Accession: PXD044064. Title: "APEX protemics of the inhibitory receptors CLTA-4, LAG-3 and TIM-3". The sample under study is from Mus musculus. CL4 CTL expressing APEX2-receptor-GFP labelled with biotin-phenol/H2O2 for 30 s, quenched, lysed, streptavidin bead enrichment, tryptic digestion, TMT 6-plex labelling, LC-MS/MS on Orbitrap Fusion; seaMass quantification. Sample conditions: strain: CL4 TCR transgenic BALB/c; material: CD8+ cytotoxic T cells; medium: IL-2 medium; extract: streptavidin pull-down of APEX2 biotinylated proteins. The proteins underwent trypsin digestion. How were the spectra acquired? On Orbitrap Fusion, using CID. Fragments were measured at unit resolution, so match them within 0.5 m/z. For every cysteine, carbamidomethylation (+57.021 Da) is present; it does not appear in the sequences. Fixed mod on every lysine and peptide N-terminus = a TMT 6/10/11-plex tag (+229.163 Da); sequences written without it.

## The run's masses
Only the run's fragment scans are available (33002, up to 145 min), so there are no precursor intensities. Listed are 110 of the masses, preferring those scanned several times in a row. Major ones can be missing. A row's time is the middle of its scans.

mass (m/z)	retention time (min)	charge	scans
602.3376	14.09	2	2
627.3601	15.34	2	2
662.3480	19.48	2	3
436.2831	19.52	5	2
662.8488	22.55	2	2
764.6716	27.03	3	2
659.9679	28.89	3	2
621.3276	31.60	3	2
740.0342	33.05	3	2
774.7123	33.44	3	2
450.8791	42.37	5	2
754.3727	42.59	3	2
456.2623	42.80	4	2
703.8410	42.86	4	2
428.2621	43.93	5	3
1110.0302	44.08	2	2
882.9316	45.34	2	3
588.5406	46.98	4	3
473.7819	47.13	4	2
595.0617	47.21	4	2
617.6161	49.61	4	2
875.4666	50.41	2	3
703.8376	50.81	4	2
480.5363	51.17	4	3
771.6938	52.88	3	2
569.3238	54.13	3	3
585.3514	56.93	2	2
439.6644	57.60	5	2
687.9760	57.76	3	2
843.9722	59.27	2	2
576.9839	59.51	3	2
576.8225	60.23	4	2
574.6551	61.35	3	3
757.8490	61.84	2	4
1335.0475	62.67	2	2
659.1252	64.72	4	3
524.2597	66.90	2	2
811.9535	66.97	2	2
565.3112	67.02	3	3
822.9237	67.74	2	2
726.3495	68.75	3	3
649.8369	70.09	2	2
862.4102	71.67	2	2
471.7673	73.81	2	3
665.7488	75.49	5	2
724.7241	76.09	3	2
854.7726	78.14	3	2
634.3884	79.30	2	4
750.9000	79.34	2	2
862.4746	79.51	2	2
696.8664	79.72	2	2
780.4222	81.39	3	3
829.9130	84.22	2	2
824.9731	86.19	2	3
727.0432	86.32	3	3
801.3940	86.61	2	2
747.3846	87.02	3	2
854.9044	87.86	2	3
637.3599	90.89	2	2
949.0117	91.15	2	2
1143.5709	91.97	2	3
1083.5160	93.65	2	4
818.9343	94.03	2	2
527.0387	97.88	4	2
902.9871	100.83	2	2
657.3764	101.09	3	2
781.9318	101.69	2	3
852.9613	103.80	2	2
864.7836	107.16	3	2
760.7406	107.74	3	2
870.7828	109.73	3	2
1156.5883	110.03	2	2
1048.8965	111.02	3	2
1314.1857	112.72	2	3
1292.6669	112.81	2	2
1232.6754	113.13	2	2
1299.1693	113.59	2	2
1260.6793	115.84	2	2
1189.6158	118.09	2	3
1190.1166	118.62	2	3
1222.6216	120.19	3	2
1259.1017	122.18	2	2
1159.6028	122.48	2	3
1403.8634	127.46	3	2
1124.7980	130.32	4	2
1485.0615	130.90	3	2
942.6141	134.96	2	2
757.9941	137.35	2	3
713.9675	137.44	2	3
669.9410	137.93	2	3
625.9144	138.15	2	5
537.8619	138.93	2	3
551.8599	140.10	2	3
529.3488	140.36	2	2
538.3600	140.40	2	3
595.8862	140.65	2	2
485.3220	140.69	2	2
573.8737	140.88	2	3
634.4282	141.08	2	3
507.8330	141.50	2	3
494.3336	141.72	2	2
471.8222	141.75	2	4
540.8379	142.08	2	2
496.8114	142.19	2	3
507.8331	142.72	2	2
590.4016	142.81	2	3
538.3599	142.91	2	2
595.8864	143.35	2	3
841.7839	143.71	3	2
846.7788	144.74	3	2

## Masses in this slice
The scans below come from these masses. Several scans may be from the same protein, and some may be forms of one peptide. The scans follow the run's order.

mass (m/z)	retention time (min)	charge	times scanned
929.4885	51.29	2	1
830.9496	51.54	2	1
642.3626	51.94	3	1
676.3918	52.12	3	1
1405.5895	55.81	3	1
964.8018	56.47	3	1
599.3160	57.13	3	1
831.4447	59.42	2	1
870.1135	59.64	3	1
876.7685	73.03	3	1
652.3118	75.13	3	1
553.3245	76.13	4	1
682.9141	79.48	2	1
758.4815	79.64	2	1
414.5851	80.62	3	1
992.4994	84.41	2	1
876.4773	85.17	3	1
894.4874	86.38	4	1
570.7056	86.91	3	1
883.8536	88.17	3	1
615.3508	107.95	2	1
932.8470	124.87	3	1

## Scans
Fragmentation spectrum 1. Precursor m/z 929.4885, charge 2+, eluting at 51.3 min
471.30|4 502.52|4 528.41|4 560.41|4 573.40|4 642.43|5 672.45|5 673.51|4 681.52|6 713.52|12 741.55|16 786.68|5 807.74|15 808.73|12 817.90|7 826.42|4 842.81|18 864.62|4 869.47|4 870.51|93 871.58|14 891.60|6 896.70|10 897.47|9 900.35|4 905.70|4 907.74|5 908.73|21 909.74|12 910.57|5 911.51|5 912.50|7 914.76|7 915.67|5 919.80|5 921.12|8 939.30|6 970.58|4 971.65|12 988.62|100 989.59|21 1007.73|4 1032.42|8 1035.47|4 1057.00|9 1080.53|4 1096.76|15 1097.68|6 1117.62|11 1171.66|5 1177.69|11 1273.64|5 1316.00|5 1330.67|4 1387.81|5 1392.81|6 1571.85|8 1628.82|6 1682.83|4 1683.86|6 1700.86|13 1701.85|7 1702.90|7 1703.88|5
Peaks accounted for:
m/z 471.30: b(3)
m/z 528.41: b(4)
m/z 642.43: b(6)
m/z 681.52: y(5)
m/z 713.52: a(7)
m/z 741.55: b(7)
m/z 870.51: b(8)
m/z 871.58: b(8) iso1
m/z 891.60: y(7)
m/z 970.58: y(8)-H2O
m/z 971.65: y(8)-NH3
m/z 988.62: y(8)
m/z 989.59: y(8) iso1
m/z 1117.62: y(9)
m/z 1177.69: b(11)
m/z 1273.64: y(11)
m/z 1330.67: y(12)
m/z 1387.81: y(13)
m/z 1392.81: b(13)
m/z 1571.85: y(15)
m/z 1683.86: b(15)
Candidate peptides:
1. GPSGGGVEPPLSQYQR (confidence 99%)

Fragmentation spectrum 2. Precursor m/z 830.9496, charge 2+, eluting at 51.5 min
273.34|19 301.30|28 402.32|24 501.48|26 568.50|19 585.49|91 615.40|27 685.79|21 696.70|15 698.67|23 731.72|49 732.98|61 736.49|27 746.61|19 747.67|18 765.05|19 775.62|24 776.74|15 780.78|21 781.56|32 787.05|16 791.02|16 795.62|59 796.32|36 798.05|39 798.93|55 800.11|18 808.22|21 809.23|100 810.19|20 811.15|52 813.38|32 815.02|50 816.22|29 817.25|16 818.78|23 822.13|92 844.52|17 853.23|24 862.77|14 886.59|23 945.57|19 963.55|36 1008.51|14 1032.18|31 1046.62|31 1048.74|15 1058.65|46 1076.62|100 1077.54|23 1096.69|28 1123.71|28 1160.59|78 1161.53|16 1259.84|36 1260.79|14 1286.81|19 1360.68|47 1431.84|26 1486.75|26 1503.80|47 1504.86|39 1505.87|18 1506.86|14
Peaks accounted for:
m/z 273.34: a(1)
m/z 301.30: b(1)
m/z 402.32: b(2)
m/z 501.48: b(3)
m/z 585.49: y(5)
m/z 615.40: b(4)
m/z 822.13: parent-H2O²⁺
m/z 844.52: b(6)-H2O
m/z 886.59: y(8)
m/z 945.57: b(7)-H2O
m/z 963.55: b(7)
m/z 1046.62: y(9)
m/z 1058.65: b(8)-H2O
m/z 1076.62: b(8)
m/z 1077.54: b(8) iso1
m/z 1160.59: y(10)
m/z 1161.53: y(10) iso1
m/z 1259.84: y(11)
m/z 1260.79: y(11) iso1
m/z 1286.81: b(10)
m/z 1360.68: y(12)
m/z 1486.75: b(12)
Candidate peptides:
1. ATVNCSTIPIAER (confidence 99%)

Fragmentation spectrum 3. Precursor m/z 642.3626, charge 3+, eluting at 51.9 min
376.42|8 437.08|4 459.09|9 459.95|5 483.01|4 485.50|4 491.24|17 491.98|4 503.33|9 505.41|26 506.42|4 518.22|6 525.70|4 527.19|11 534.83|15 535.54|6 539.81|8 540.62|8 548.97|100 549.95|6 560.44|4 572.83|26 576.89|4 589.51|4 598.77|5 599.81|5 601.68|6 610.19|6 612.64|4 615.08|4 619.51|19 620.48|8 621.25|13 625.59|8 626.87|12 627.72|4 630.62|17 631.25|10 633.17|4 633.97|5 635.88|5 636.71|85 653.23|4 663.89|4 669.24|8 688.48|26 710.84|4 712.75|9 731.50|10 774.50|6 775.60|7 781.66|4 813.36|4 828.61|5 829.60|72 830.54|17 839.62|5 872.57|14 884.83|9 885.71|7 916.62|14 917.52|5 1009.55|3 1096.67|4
Peaks accounted for:
m/z 376.42: y(1)
m/z 459.09: y(6)²⁺
m/z 485.50: b(3)
m/z 505.41: y(2)
m/z 506.42: y(2) iso1
m/z 527.19: y(7)²⁺
m/z 548.97: b(8)²⁺
m/z 619.51: y(3)
m/z 620.48: y(3) iso1
m/z 636.71: parent-H2O³⁺
m/z 775.60: b(12)²⁺
m/z 829.60: y(5)
m/z 830.54: y(5) iso1
m/z 872.57: b(6)
m/z 916.62: y(6)
m/z 917.52: y(6) iso1
m/z 1009.55: b(7)
m/z 1096.67: b(8)
Candidate peptides:
1. ALALNCHSPINEK (confidence 99%)

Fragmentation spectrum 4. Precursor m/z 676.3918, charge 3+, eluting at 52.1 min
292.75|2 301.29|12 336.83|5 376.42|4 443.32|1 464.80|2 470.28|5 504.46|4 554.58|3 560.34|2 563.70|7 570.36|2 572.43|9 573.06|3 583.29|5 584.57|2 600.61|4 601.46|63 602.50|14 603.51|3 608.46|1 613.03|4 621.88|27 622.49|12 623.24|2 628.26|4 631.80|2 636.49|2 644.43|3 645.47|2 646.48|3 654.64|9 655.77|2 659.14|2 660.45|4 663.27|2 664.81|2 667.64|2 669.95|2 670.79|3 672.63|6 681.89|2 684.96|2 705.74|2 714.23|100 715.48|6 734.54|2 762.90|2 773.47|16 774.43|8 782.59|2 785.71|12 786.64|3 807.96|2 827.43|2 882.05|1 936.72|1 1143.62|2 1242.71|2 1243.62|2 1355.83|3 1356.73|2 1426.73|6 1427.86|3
Peaks accounted for:
m/z 301.29: y(3)²⁺
m/z 336.83: y(4)²⁺
m/z 376.42: y(1)
m/z 504.46: y(2)
m/z 572.43: b(9)²⁺
m/z 601.46: y(3)
m/z 602.50: y(3) iso1
m/z 613.03: b(10)-H2O²⁺
m/z 621.88: b(10)²⁺
m/z 654.64: y(4)-H2O
m/z 655.77: y(4)-H2O iso1
m/z 670.79: parent-H2O³⁺
m/z 672.63: y(4)
m/z 714.23: b(12)²⁺
m/z 773.47: b(5)
m/z 774.43: b(5) iso1
m/z 785.71: y(5)
m/z 786.64: y(5) iso1
m/z 1143.62: b(9)
m/z 1242.71: b(10)
m/z 1243.62: b(10) iso1
m/z 1355.83: b(11)
m/z 1356.73: b(11) iso1
m/z 1426.73: b(12)
m/z 1427.86: b(12) iso1
Candidate peptides:
1. SVTQQPGSEVIAPQK (confidence 99%)

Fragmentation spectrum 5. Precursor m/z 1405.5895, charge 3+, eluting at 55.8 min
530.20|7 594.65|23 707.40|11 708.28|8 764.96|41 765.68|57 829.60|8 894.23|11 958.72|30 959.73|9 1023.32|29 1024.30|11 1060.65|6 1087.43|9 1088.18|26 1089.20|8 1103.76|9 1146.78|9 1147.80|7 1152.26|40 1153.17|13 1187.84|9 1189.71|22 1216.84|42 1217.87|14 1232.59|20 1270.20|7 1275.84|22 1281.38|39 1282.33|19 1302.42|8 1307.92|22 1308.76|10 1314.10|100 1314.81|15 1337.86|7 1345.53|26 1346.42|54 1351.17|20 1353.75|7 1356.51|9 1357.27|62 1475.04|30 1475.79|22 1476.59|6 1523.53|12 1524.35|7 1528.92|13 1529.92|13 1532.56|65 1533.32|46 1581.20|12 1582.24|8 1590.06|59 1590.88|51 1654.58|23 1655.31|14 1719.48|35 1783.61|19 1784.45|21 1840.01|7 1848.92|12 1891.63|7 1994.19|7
Peaks accounted for:
m/z 530.20: b(3)²⁺
m/z 594.65: b(4)²⁺
m/z 707.40: b(6)²⁺
m/z 764.96: b(7)²⁺
m/z 829.60: b(8)²⁺
m/z 894.23: b(9)²⁺
m/z 958.72: b(10)²⁺
m/z 1023.32: b(11)²⁺
m/z 1087.43: b(12)²⁺
m/z 1152.26: y(9) or b(13)²⁺
m/z 1187.84: b(4)
m/z 1216.84: b(14)²⁺
m/z 1232.59: b(24)³⁺
m/z 1281.38: b(15)²⁺
m/z 1345.53: b(16)²⁺
m/z 1475.04: b(18)²⁺
m/z 1528.92: b(7)
m/z 1529.92: b(7) iso1
m/z 1532.56: b(19)²⁺
m/z 1581.20: b(20)-NH3²⁺ or b(20)-H2O²⁺
m/z 1590.06: b(20)²⁺
m/z 1654.58: y(13)
m/z 1783.61: y(14)
m/z 1784.45: y(14) iso1
Candidate peptides:
1. KKNEPEDEEEEEEEEEEEDDEEEEEDEE (confidence 99%)

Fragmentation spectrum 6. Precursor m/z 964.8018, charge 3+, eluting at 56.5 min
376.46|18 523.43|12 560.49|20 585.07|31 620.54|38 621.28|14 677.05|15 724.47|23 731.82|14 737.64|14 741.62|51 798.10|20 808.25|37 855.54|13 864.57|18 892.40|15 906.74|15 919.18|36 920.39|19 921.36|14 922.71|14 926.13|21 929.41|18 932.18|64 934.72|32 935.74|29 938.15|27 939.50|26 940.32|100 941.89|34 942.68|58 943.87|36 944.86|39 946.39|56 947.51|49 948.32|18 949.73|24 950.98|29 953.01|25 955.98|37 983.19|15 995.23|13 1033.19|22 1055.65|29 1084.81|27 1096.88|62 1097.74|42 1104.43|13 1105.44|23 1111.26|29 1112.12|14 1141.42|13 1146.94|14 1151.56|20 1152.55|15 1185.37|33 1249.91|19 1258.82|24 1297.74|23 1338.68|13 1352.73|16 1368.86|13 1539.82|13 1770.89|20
Peaks accounted for:
m/z 376.46: y(1)
m/z 523.43: y(2)
m/z 585.07: b(8)²⁺
m/z 620.54: b(9)²⁺
m/z 677.05: b(10)²⁺
m/z 724.47: y(4)
m/z 741.62: b(11)²⁺
m/z 798.10: b(12)²⁺
m/z 919.18: b(14)²⁺
m/z 940.32: y(6)
m/z 1055.65: y(7)
m/z 1084.81: b(17)²⁺
m/z 1141.42: b(18)²⁺
m/z 1151.56: b(8)-NH3
m/z 1152.55: b(8)-NH3 iso1
m/z 1185.37: b(19)²⁺
m/z 1258.82: b(20)²⁺
m/z 1297.74: y(9)
m/z 1352.73: b(10)
m/z 1539.82: y(11)
Candidate peptides:
1. HQNQDNSDAIELNQDSENSFK picked at isotope +1 (confidence 95%)

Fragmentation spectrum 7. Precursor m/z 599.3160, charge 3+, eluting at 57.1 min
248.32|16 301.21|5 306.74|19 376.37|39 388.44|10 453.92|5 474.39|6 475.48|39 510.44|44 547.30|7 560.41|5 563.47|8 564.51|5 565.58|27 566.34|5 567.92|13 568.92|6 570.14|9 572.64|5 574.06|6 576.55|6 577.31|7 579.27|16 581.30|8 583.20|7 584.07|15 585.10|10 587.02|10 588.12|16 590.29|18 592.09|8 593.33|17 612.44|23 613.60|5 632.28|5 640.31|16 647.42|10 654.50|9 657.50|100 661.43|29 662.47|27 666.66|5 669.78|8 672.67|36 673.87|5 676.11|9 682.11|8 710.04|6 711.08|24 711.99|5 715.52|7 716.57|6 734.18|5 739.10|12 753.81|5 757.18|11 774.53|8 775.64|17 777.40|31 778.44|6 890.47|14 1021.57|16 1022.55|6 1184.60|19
Peaks accounted for:
m/z 306.74: y(3)²⁺
m/z 376.37: y(1)
m/z 388.44: y(4)²⁺
m/z 453.92: y(5)²⁺
m/z 475.48: y(2)
m/z 510.44: y(6)²⁺
m/z 547.30: b(3)
m/z 567.92: y(7)²⁺
m/z 584.07: b(8)-H2O²⁺
m/z 612.44: y(3)
m/z 613.60: y(3) iso1
m/z 661.43: b(9)²⁺
m/z 711.08: b(10)²⁺
m/z 775.64: y(4)
m/z 777.40: b(5)
m/z 778.44: b(5) iso1
m/z 890.47: b(6)
m/z 1021.57: b(7)
m/z 1022.55: b(7) iso1
m/z 1184.60: b(8)
Candidate peptides:
1. TSEDDIMYHVK (confidence 99%)

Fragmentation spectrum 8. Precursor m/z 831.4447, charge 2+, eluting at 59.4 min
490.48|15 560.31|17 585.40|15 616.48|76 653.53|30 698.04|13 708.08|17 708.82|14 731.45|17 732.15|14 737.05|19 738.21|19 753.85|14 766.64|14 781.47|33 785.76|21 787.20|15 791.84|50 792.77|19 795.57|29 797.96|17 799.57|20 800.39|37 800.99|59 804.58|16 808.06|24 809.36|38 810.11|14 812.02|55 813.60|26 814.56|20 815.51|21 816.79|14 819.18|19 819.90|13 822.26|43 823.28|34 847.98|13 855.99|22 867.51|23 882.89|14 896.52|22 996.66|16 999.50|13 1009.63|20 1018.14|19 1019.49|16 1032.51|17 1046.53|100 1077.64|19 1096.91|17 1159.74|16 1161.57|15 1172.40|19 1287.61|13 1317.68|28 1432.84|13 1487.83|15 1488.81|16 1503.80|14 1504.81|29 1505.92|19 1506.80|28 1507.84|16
Peaks accounted for:
m/z 585.40: y(5)
m/z 616.48: b(4)
m/z 799.57: y(7)
m/z 822.26: parent-H2O²⁺
m/z 1046.53: y(9)
m/z 1077.64: b(8)
m/z 1161.57: y(10)
m/z 1287.61: b(10)
m/z 1487.83: b(12)
m/z 1488.81: b(12) iso1
Candidate peptides:
1. ATVN(+0.98)CSTIPIAER (confidence 98%)

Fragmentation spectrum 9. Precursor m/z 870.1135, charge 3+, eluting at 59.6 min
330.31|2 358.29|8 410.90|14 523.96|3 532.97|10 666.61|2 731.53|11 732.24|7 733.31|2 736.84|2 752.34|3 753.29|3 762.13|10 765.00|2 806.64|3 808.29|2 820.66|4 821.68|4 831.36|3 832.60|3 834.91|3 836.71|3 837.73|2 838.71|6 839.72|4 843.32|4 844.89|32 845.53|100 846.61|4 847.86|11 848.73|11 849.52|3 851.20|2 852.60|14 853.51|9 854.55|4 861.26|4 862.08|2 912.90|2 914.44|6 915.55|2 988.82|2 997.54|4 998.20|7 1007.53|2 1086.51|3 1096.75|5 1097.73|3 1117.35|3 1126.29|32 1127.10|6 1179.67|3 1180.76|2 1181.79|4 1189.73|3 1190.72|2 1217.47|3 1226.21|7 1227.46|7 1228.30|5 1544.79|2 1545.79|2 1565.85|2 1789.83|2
Peaks accounted for:
m/z 330.31: a(1)
m/z 410.90: y(3)²⁺
m/z 532.97: y(5)²⁺
m/z 762.13: y(9)²⁺
m/z 820.66: y(3)
m/z 847.86: y(11)²⁺
m/z 914.44: b(6)
m/z 915.55: b(6) iso1
m/z 997.54: y(14)²⁺
m/z 1086.51: b(8)
m/z 1126.29: y(16)²⁺
m/z 1179.67: y(6)
m/z 1180.76: y(6) iso1
m/z 1217.47: b(9)
m/z 1544.79: b(12)
m/z 1545.79: b(12) iso1
Candidate peptides:
1. QPCPSDGDMVIDEDKSK (confidence 99%)

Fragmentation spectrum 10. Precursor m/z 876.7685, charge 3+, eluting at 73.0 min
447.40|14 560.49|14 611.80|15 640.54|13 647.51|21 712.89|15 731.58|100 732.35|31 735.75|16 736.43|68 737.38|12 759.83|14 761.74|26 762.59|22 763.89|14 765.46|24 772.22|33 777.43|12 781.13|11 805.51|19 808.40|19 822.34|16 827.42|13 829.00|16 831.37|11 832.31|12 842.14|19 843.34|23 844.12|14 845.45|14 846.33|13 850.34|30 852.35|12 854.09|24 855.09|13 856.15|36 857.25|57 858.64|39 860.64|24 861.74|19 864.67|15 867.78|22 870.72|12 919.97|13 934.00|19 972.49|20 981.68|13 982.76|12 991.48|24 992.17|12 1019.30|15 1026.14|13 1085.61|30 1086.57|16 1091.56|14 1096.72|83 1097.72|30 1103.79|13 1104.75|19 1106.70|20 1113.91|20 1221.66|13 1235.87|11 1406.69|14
Peaks accounted for:
m/z 447.40: y(2)
m/z 560.49: y(3)
m/z 611.80: b(8)²⁺ or y(10)²⁺
m/z 640.54: b(9)²⁺
m/z 647.51: y(4)
m/z 772.22: y(13)²⁺
m/z 805.51: b(12)²⁺
m/z 829.00: y(14)²⁺
m/z 860.64: b(14)-H2O²⁺
m/z 934.00: b(15)²⁺
m/z 972.49: b(6)
m/z 991.48: b(16)²⁺
m/z 1026.14: b(17)-H2O²⁺
m/z 1085.61: b(7)
m/z 1086.57: b(7) iso1
m/z 1091.56: b(18)²⁺
m/z 1106.70: y(9)
m/z 1221.66: y(10)
m/z 1406.69: y(12)
Candidate peptides:
1. TFSYDEIHGQDSGAEDSIAK (confidence 99%)

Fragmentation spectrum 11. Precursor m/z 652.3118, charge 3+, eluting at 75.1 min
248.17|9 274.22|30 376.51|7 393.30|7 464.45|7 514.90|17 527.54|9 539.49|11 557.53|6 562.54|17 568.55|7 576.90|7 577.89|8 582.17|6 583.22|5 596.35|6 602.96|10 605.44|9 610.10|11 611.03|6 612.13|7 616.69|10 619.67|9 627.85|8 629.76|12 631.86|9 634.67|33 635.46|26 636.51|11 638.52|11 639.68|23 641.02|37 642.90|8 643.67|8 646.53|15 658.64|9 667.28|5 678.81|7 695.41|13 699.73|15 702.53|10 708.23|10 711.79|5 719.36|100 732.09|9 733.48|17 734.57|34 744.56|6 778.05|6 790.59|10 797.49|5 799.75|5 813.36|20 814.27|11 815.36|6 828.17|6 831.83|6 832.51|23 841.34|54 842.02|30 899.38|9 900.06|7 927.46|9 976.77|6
Peaks accounted for:
m/z 274.22: y(2)
m/z 514.90: y(8)²⁺ or b(7)²⁺
m/z 562.54: b(8)-H2O²⁺
m/z 612.13: y(10)²⁺
m/z 646.53: parent-H2O³⁺
m/z 667.28: y(5)
m/z 702.53: b(10)²⁺
m/z 733.48: b(4)
m/z 790.59: y(13)-H2O²⁺ or b(5)
m/z 832.51: b(12)-H2O²⁺
m/z 841.34: b(12)²⁺
m/z 927.46: b(6) or y(7)
Candidate peptides:
1. QMEDGHTLFDYDVR (confidence 99%)

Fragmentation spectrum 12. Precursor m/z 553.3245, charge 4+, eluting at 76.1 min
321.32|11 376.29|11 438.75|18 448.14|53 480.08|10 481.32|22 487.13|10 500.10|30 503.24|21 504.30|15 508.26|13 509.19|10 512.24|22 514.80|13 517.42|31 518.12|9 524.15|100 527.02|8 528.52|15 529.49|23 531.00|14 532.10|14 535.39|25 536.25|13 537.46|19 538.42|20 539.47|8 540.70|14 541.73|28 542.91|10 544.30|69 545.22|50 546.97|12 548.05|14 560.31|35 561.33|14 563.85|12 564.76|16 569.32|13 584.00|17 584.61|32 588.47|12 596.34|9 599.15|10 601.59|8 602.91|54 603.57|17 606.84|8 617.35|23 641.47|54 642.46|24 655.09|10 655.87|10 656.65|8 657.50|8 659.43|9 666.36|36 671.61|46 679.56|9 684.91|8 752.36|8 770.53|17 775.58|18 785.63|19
Peaks accounted for:
m/z 448.14: b(7)³⁺
m/z 524.15: b(9)³⁺
m/z 544.30: y(4)
m/z 602.91: b(6)²⁺
m/z 641.47: y(5)
m/z 642.46: y(5) iso1
m/z 671.61: b(7)²⁺
m/z 770.53: y(6)
m/z 785.63: b(9)²⁺
Candidate peptides:
1. KIEEVFHVEPQLQR (confidence 99%)

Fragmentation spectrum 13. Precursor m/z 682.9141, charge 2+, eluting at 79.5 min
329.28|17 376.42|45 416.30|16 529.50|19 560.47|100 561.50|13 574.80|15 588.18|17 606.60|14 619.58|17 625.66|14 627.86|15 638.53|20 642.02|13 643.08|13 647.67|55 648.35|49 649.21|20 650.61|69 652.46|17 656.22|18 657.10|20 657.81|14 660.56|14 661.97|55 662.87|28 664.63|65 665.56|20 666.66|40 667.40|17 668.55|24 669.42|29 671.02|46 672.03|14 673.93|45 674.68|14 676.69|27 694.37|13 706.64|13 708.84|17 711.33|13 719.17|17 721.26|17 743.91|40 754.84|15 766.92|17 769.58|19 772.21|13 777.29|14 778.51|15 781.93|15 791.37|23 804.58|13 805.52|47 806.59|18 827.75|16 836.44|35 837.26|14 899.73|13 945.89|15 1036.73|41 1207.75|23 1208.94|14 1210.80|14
Peaks accounted for:
m/z 329.28: b(1)
m/z 376.42: y(1)
m/z 416.30: b(2)
m/z 529.50: b(3)
m/z 560.47: y(3)
m/z 561.50: y(3) iso1
m/z 673.93: parent-H2O²⁺
m/z 676.69: b(4)
m/z 805.52: b(5)
m/z 806.59: b(5) iso1
m/z 836.44: y(5)
m/z 837.26: y(5) iso1
m/z 1036.73: y(7)
Candidate peptides:
1. VSLFEPSK (confidence 95%)

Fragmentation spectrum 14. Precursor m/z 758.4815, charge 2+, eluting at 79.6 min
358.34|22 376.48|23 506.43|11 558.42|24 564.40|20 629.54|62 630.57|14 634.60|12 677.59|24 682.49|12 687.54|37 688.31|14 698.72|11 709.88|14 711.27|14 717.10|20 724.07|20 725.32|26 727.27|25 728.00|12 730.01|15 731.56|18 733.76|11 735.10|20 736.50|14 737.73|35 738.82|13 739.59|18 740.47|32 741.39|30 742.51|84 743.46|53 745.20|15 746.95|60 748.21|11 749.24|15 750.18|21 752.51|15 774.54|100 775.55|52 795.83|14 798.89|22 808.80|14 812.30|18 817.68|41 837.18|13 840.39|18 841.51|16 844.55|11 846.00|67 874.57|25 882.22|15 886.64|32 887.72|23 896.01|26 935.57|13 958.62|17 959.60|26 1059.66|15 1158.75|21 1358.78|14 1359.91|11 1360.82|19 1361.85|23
Peaks accounted for:
m/z 358.34: b(1)
m/z 376.48: y(1)
m/z 558.42: b(3)
m/z 564.40: y(3)
m/z 629.54: b(4)
m/z 630.57: b(4) iso1
m/z 677.59: y(4)
m/z 742.51: b(5)
m/z 743.46: b(5) iso1
m/z 774.54: y(5)
m/z 775.55: y(5) iso1
m/z 887.72: y(6)
m/z 958.62: y(7)
m/z 1158.75: y(9)
Candidate peptides:
1. QSLALPLSTK (confidence 99%)

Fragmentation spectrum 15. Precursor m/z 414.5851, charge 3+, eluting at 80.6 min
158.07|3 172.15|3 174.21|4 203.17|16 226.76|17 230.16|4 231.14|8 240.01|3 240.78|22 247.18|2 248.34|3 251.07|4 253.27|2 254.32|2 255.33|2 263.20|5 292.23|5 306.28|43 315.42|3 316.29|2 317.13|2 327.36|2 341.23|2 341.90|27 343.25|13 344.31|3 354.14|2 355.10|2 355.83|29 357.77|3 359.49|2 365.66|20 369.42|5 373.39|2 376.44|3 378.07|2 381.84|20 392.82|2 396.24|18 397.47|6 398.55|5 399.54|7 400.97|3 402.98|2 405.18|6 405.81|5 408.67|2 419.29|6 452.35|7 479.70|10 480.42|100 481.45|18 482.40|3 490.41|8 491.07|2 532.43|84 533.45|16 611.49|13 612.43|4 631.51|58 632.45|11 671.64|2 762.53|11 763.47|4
Peaks accounted for:
m/z 240.78: b(2)²⁺
m/z 263.20: y(2)
m/z 306.28: b(3)²⁺
m/z 315.42: a(1)
m/z 343.25: b(1)
m/z 355.83: b(4)²⁺
m/z 381.84: y(6)²⁺
m/z 419.29: y(3)
m/z 480.42: b(2)
m/z 481.45: b(2) iso1
m/z 490.41: b(6)²⁺
m/z 532.43: y(4)
m/z 533.45: y(4) iso1
m/z 611.49: b(3)
m/z 612.43: b(3) iso1
m/z 631.51: y(5)
m/z 632.45: y(5) iso1
m/z 762.53: y(6)
m/z 763.47: y(6) iso1
Candidate peptides:
1. LHMVLRPF (confidence 99%)

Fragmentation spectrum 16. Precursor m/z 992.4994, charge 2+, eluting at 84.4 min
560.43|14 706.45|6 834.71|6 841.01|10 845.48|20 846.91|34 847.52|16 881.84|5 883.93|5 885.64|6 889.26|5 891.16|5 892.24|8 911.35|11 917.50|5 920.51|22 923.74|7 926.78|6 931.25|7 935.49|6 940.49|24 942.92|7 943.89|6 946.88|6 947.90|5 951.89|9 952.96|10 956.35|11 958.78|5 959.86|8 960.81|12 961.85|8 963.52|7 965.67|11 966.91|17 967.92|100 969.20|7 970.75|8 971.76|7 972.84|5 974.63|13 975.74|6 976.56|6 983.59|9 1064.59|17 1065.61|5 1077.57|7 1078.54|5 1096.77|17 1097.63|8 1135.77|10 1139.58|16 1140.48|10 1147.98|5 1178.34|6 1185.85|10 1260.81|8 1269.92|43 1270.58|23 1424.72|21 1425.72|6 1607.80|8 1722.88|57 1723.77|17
Peaks accounted for:
m/z 560.43: b(3)
m/z 920.51: b(7)
m/z 983.59: parent-H2O²⁺
m/z 1064.59: y(9)
m/z 1424.72: y(13)
m/z 1425.72: y(13) iso1
m/z 1607.80: b(13)
m/z 1722.88: b(14)
m/z 1723.77: b(14) iso1
Candidate peptides:
1. NTDGSTDYGILQIN(+0.98)SR (confidence 25%)

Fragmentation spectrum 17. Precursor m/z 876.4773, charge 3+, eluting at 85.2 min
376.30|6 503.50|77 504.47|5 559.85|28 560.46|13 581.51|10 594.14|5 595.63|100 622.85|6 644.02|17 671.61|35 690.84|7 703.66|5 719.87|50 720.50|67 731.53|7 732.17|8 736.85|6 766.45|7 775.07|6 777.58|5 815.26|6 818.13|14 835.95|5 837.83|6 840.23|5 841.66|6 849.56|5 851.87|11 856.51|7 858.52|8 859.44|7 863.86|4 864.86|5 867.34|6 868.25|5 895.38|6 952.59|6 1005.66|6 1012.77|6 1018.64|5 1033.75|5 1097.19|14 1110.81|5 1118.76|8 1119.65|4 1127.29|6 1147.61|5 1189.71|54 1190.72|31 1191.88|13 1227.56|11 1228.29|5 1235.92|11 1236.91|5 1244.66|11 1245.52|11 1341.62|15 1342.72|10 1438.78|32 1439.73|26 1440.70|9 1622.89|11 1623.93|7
Peaks accounted for:
m/z 376.30: a(2)
m/z 503.50: b(5)²⁺
m/z 559.85: b(6)²⁺
m/z 595.63: b(7)²⁺
m/z 622.85: y(10)²⁺
m/z 644.02: b(8)²⁺
m/z 671.61: y(11)²⁺
m/z 719.87: y(12)²⁺
m/z 732.17: b(10)-H2O²⁺
m/z 1005.66: b(5)
m/z 1018.64: y(8)
m/z 1118.76: b(6)
m/z 1119.65: b(6) iso1
m/z 1127.29: b(16)²⁺
m/z 1147.61: y(9)
m/z 1189.71: b(7)
m/z 1190.72: b(7) iso1
m/z 1227.56: b(18)²⁺ or y(10)-NH3
m/z 1244.66: y(10)
m/z 1341.62: y(11)
m/z 1342.72: y(11) iso1
m/z 1438.78: y(12)
m/z 1439.73: y(12) iso1
m/z 1622.89: y(14)
m/z 1623.93: y(14) iso1
Candidate peptides:
1. SSEKDLAPPPEECLQLISR (confidence 99%)

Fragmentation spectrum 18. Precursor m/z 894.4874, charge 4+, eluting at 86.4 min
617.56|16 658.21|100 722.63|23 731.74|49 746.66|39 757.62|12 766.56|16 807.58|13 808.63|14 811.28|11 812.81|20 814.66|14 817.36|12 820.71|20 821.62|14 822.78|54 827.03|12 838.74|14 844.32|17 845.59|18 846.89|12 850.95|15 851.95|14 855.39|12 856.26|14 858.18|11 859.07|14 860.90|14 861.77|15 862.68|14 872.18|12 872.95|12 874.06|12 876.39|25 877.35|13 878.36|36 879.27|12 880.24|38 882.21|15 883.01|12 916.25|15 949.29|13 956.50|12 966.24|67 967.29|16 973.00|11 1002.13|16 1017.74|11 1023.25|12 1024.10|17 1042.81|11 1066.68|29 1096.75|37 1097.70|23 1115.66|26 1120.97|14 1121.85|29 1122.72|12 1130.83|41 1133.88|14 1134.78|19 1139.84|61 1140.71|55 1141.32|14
Peaks accounted for:
m/z 658.21: b(7)²⁺
m/z 722.63: b(8)²⁺
m/z 746.66: y(8)²⁺
m/z 822.78: b(10)²⁺
m/z 966.24: y(12)²⁺
m/z 1130.83: y(15)²⁺
Candidate peptides:
1. EEQLKIDEAEPLNDEELEEKEK picked at isotope +1 (confidence 85%)

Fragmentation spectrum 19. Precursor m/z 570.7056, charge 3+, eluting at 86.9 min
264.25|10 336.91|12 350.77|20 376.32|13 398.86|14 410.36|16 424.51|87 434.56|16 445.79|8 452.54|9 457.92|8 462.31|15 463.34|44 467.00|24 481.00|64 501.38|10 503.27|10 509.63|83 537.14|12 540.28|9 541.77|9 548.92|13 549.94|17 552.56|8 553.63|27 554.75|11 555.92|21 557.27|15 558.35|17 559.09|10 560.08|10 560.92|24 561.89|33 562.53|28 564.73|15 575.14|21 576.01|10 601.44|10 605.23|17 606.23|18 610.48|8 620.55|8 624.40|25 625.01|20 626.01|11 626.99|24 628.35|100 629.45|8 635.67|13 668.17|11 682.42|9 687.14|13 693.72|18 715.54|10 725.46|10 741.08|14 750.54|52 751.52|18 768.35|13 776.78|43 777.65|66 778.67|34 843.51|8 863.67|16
Peaks accounted for:
m/z 376.32: y(1)
m/z 424.51: b(3)²⁺
m/z 463.34: y(2)
m/z 481.00: b(4)²⁺
m/z 509.63: b(5)²⁺
m/z 562.53: y(3) or y(8)²⁺
m/z 575.14: b(6)²⁺
m/z 624.40: b(7)²⁺
m/z 668.17: b(8)²⁺
m/z 750.54: y(5)
m/z 751.52: y(5) iso1
m/z 863.67: y(6)
Candidate peptides:
1. KLFIGMVSK (confidence 99%)

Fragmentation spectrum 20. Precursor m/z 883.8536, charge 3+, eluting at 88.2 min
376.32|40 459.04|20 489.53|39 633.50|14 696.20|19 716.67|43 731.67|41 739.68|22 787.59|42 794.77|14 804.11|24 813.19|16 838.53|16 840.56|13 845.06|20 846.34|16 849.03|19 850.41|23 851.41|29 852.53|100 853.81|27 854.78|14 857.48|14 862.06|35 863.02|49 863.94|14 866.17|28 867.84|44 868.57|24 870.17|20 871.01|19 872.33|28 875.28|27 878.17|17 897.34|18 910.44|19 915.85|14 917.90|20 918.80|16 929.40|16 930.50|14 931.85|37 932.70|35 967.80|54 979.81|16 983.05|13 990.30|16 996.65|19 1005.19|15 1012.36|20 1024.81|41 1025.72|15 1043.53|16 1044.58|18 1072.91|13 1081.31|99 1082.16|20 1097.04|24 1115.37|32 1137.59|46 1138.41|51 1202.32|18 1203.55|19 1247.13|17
Peaks accounted for:
m/z 376.32: y(1)
m/z 459.04: b(4)²⁺
m/z 489.53: y(2)
m/z 696.20: b(8)²⁺
m/z 716.67: y(4)
m/z 739.68: b(9)²⁺
m/z 787.59: y(5) or b(3)
m/z 804.11: b(10)²⁺
m/z 867.84: y(13)²⁺
m/z 878.17: parent-H2O³⁺
m/z 931.85: y(14)²⁺ or b(12)²⁺
m/z 967.80: b(13)²⁺
m/z 996.65: b(5)-NH3
m/z 1024.81: b(14)²⁺
m/z 1081.31: b(15)²⁺
m/z 1137.59: b(16)²⁺
Candidate peptides:
1. SKLEPYTLSEQQANLIK (confidence 99%)

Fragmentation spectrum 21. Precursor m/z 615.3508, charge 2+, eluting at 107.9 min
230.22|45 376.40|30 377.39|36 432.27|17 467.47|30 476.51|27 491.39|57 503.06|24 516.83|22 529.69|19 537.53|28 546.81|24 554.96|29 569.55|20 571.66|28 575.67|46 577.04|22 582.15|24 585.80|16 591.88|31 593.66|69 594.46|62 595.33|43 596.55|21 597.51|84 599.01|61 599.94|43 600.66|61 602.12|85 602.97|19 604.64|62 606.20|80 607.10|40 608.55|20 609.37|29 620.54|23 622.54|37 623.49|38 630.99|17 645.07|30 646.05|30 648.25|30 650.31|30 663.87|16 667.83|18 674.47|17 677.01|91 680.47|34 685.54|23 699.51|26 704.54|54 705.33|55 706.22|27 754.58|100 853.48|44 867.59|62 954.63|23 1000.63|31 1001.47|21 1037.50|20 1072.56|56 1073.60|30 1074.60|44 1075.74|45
Peaks accounted for:
m/z 377.39: b(1)
m/z 476.51: b(2) or y(4)
m/z 606.20: parent-H2O²⁺
m/z 623.49: b(3)
m/z 754.58: y(6)
m/z 853.48: y(7)
m/z 867.59: b(5)
m/z 954.63: b(6)
Candidate peptides:
1. FVFMLSTR (confidence 98%)

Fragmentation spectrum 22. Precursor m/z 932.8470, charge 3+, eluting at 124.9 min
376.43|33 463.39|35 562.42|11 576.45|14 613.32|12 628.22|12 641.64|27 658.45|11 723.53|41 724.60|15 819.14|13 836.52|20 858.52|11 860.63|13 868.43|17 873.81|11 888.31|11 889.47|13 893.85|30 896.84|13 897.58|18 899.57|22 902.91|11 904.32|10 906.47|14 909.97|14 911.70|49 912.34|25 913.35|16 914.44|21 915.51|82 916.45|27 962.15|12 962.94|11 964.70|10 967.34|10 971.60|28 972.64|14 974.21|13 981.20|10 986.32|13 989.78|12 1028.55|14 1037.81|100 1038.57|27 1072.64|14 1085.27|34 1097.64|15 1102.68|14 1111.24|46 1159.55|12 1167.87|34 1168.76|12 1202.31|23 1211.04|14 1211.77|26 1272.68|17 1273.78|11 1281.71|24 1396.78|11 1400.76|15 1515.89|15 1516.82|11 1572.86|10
Peaks accounted for:
m/z 376.43: y(1)
m/z 463.39: y(2)
m/z 576.45: y(3)
m/z 641.64: y(9)²⁺
m/z 723.53: y(4)
m/z 724.60: y(4) iso1
m/z 836.52: y(5)
m/z 858.52: b(5)
m/z 964.70: y(6)
m/z 971.60: b(6)
m/z 972.64: b(6) iso1
m/z 981.20: b(15)²⁺
m/z 1028.55: b(16)-H2O²⁺
m/z 1037.81: b(16)²⁺
m/z 1072.64: b(7)
m/z 1111.24: b(17)²⁺
m/z 1159.55: b(8)
m/z 1167.87: b(18)²⁺
m/z 1202.31: b(19)-H2O²⁺
m/z 1211.04: b(19)²⁺
m/z 1272.68: b(9)
m/z 1273.78: b(9) iso1
m/z 1281.71: y(9)
m/z 1396.78: y(10)
m/z 1400.76: b(10)
m/z 1515.89: b(11)
m/z 1516.82: b(11) iso1
m/z 1572.86: b(12)
Candidate peptides:
1. LWDDVLTSLQDGPYQIFLSK (confidence 99%)

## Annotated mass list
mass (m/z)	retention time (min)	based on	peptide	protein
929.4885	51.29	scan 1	GPSGGGVEPPLSQYQR	Nup88
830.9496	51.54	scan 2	ATVNCSTIPIAER	Nup88
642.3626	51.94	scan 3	ALALNCHSPINEK	Uhrf1
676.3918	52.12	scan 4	SVTQQPGSEVIAPQK	Vars1
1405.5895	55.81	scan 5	KKNEPEDEEEEEEEEEEEDDEEEEEDEE	Hmgb2
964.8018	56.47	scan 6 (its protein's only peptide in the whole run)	HQNQDNSDAIELNQDSENSFK picked at isotope +1	Kif4 (rests on one peptide)
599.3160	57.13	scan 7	TSEDDIMYHVK	Uhrf1
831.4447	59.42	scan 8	ATVN(+0.98)CSTIPIAER	Nup88
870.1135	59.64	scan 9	QPCPSDGDMVIDEDKSK	Psip1
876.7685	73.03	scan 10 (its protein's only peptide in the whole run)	TFSYDEIHGQDSGAEDSIAK	Kif4 (rests on one peptide)
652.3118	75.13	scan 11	QMEDGHTLFDYDVR	Uhrf1
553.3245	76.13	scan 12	KIEEVFHVEPQLQR	Uhrf1
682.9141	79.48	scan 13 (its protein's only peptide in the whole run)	VSLFEPSK	T-cell receptor beta-2 chain C region (P01851) (rests on one peptide)
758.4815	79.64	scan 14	QSLALPLSTK	Uhrf1
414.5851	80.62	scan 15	LHMVLRPF	Smarca5
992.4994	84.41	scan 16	NTDGSTDYGILQIN(+0.98)SR (only a guess)	LYZ of Gallus gallus, a contaminant, if the peptide is right
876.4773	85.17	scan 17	SSEKDLAPPPEECLQLISR	Nup88
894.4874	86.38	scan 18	EEQLKIDEAEPLNDEELEEKEK picked at isotope +1	Smarca5
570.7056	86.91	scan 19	KLFIGMVSK	Celf2
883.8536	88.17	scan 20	SKLEPYTLSEQQANLIK	Uhrf1
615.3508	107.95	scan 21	FVFMLSTR	Smarca5
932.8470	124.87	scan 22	LWDDVLTSLQDGPYQIFLSK	Uhrf1

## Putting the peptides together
- Scans 1, 2, 8 and 17: 3 peptides of Nuclear pore complex protein Nup88 (Nup88, Q8CEC0). These scans cover residues 87-102, 153-165 and 555-573 of its 753 residues.
- Scans 3, 7, 11, 12, 14, 20 and 22: 7 peptides of E3 ubiquitin-protein ligase UHRF1 (Uhrf1, Q8VDF2). These scans cover residues 31-44, 51-64, 75-84, 173-183, 512-524, 663-679 and 687-706 of its 782 residues.
- Scans 6 and 10: 2 peptides of Chromosome-associated kinesin KIF4 (Kif4, P33174). These scans cover residues 800-819 and 1121-1141 of its 1231 residues.
- Scans 15, 18 and 21: 3 peptides of SWI/SNF-related matrix-associated actin-dependent regulator of chromatin subfamily A member 5 (Smarca5, Q91ZW3). These scans cover residues 383-390, 552-559 and 814-835 of its 1051 residues.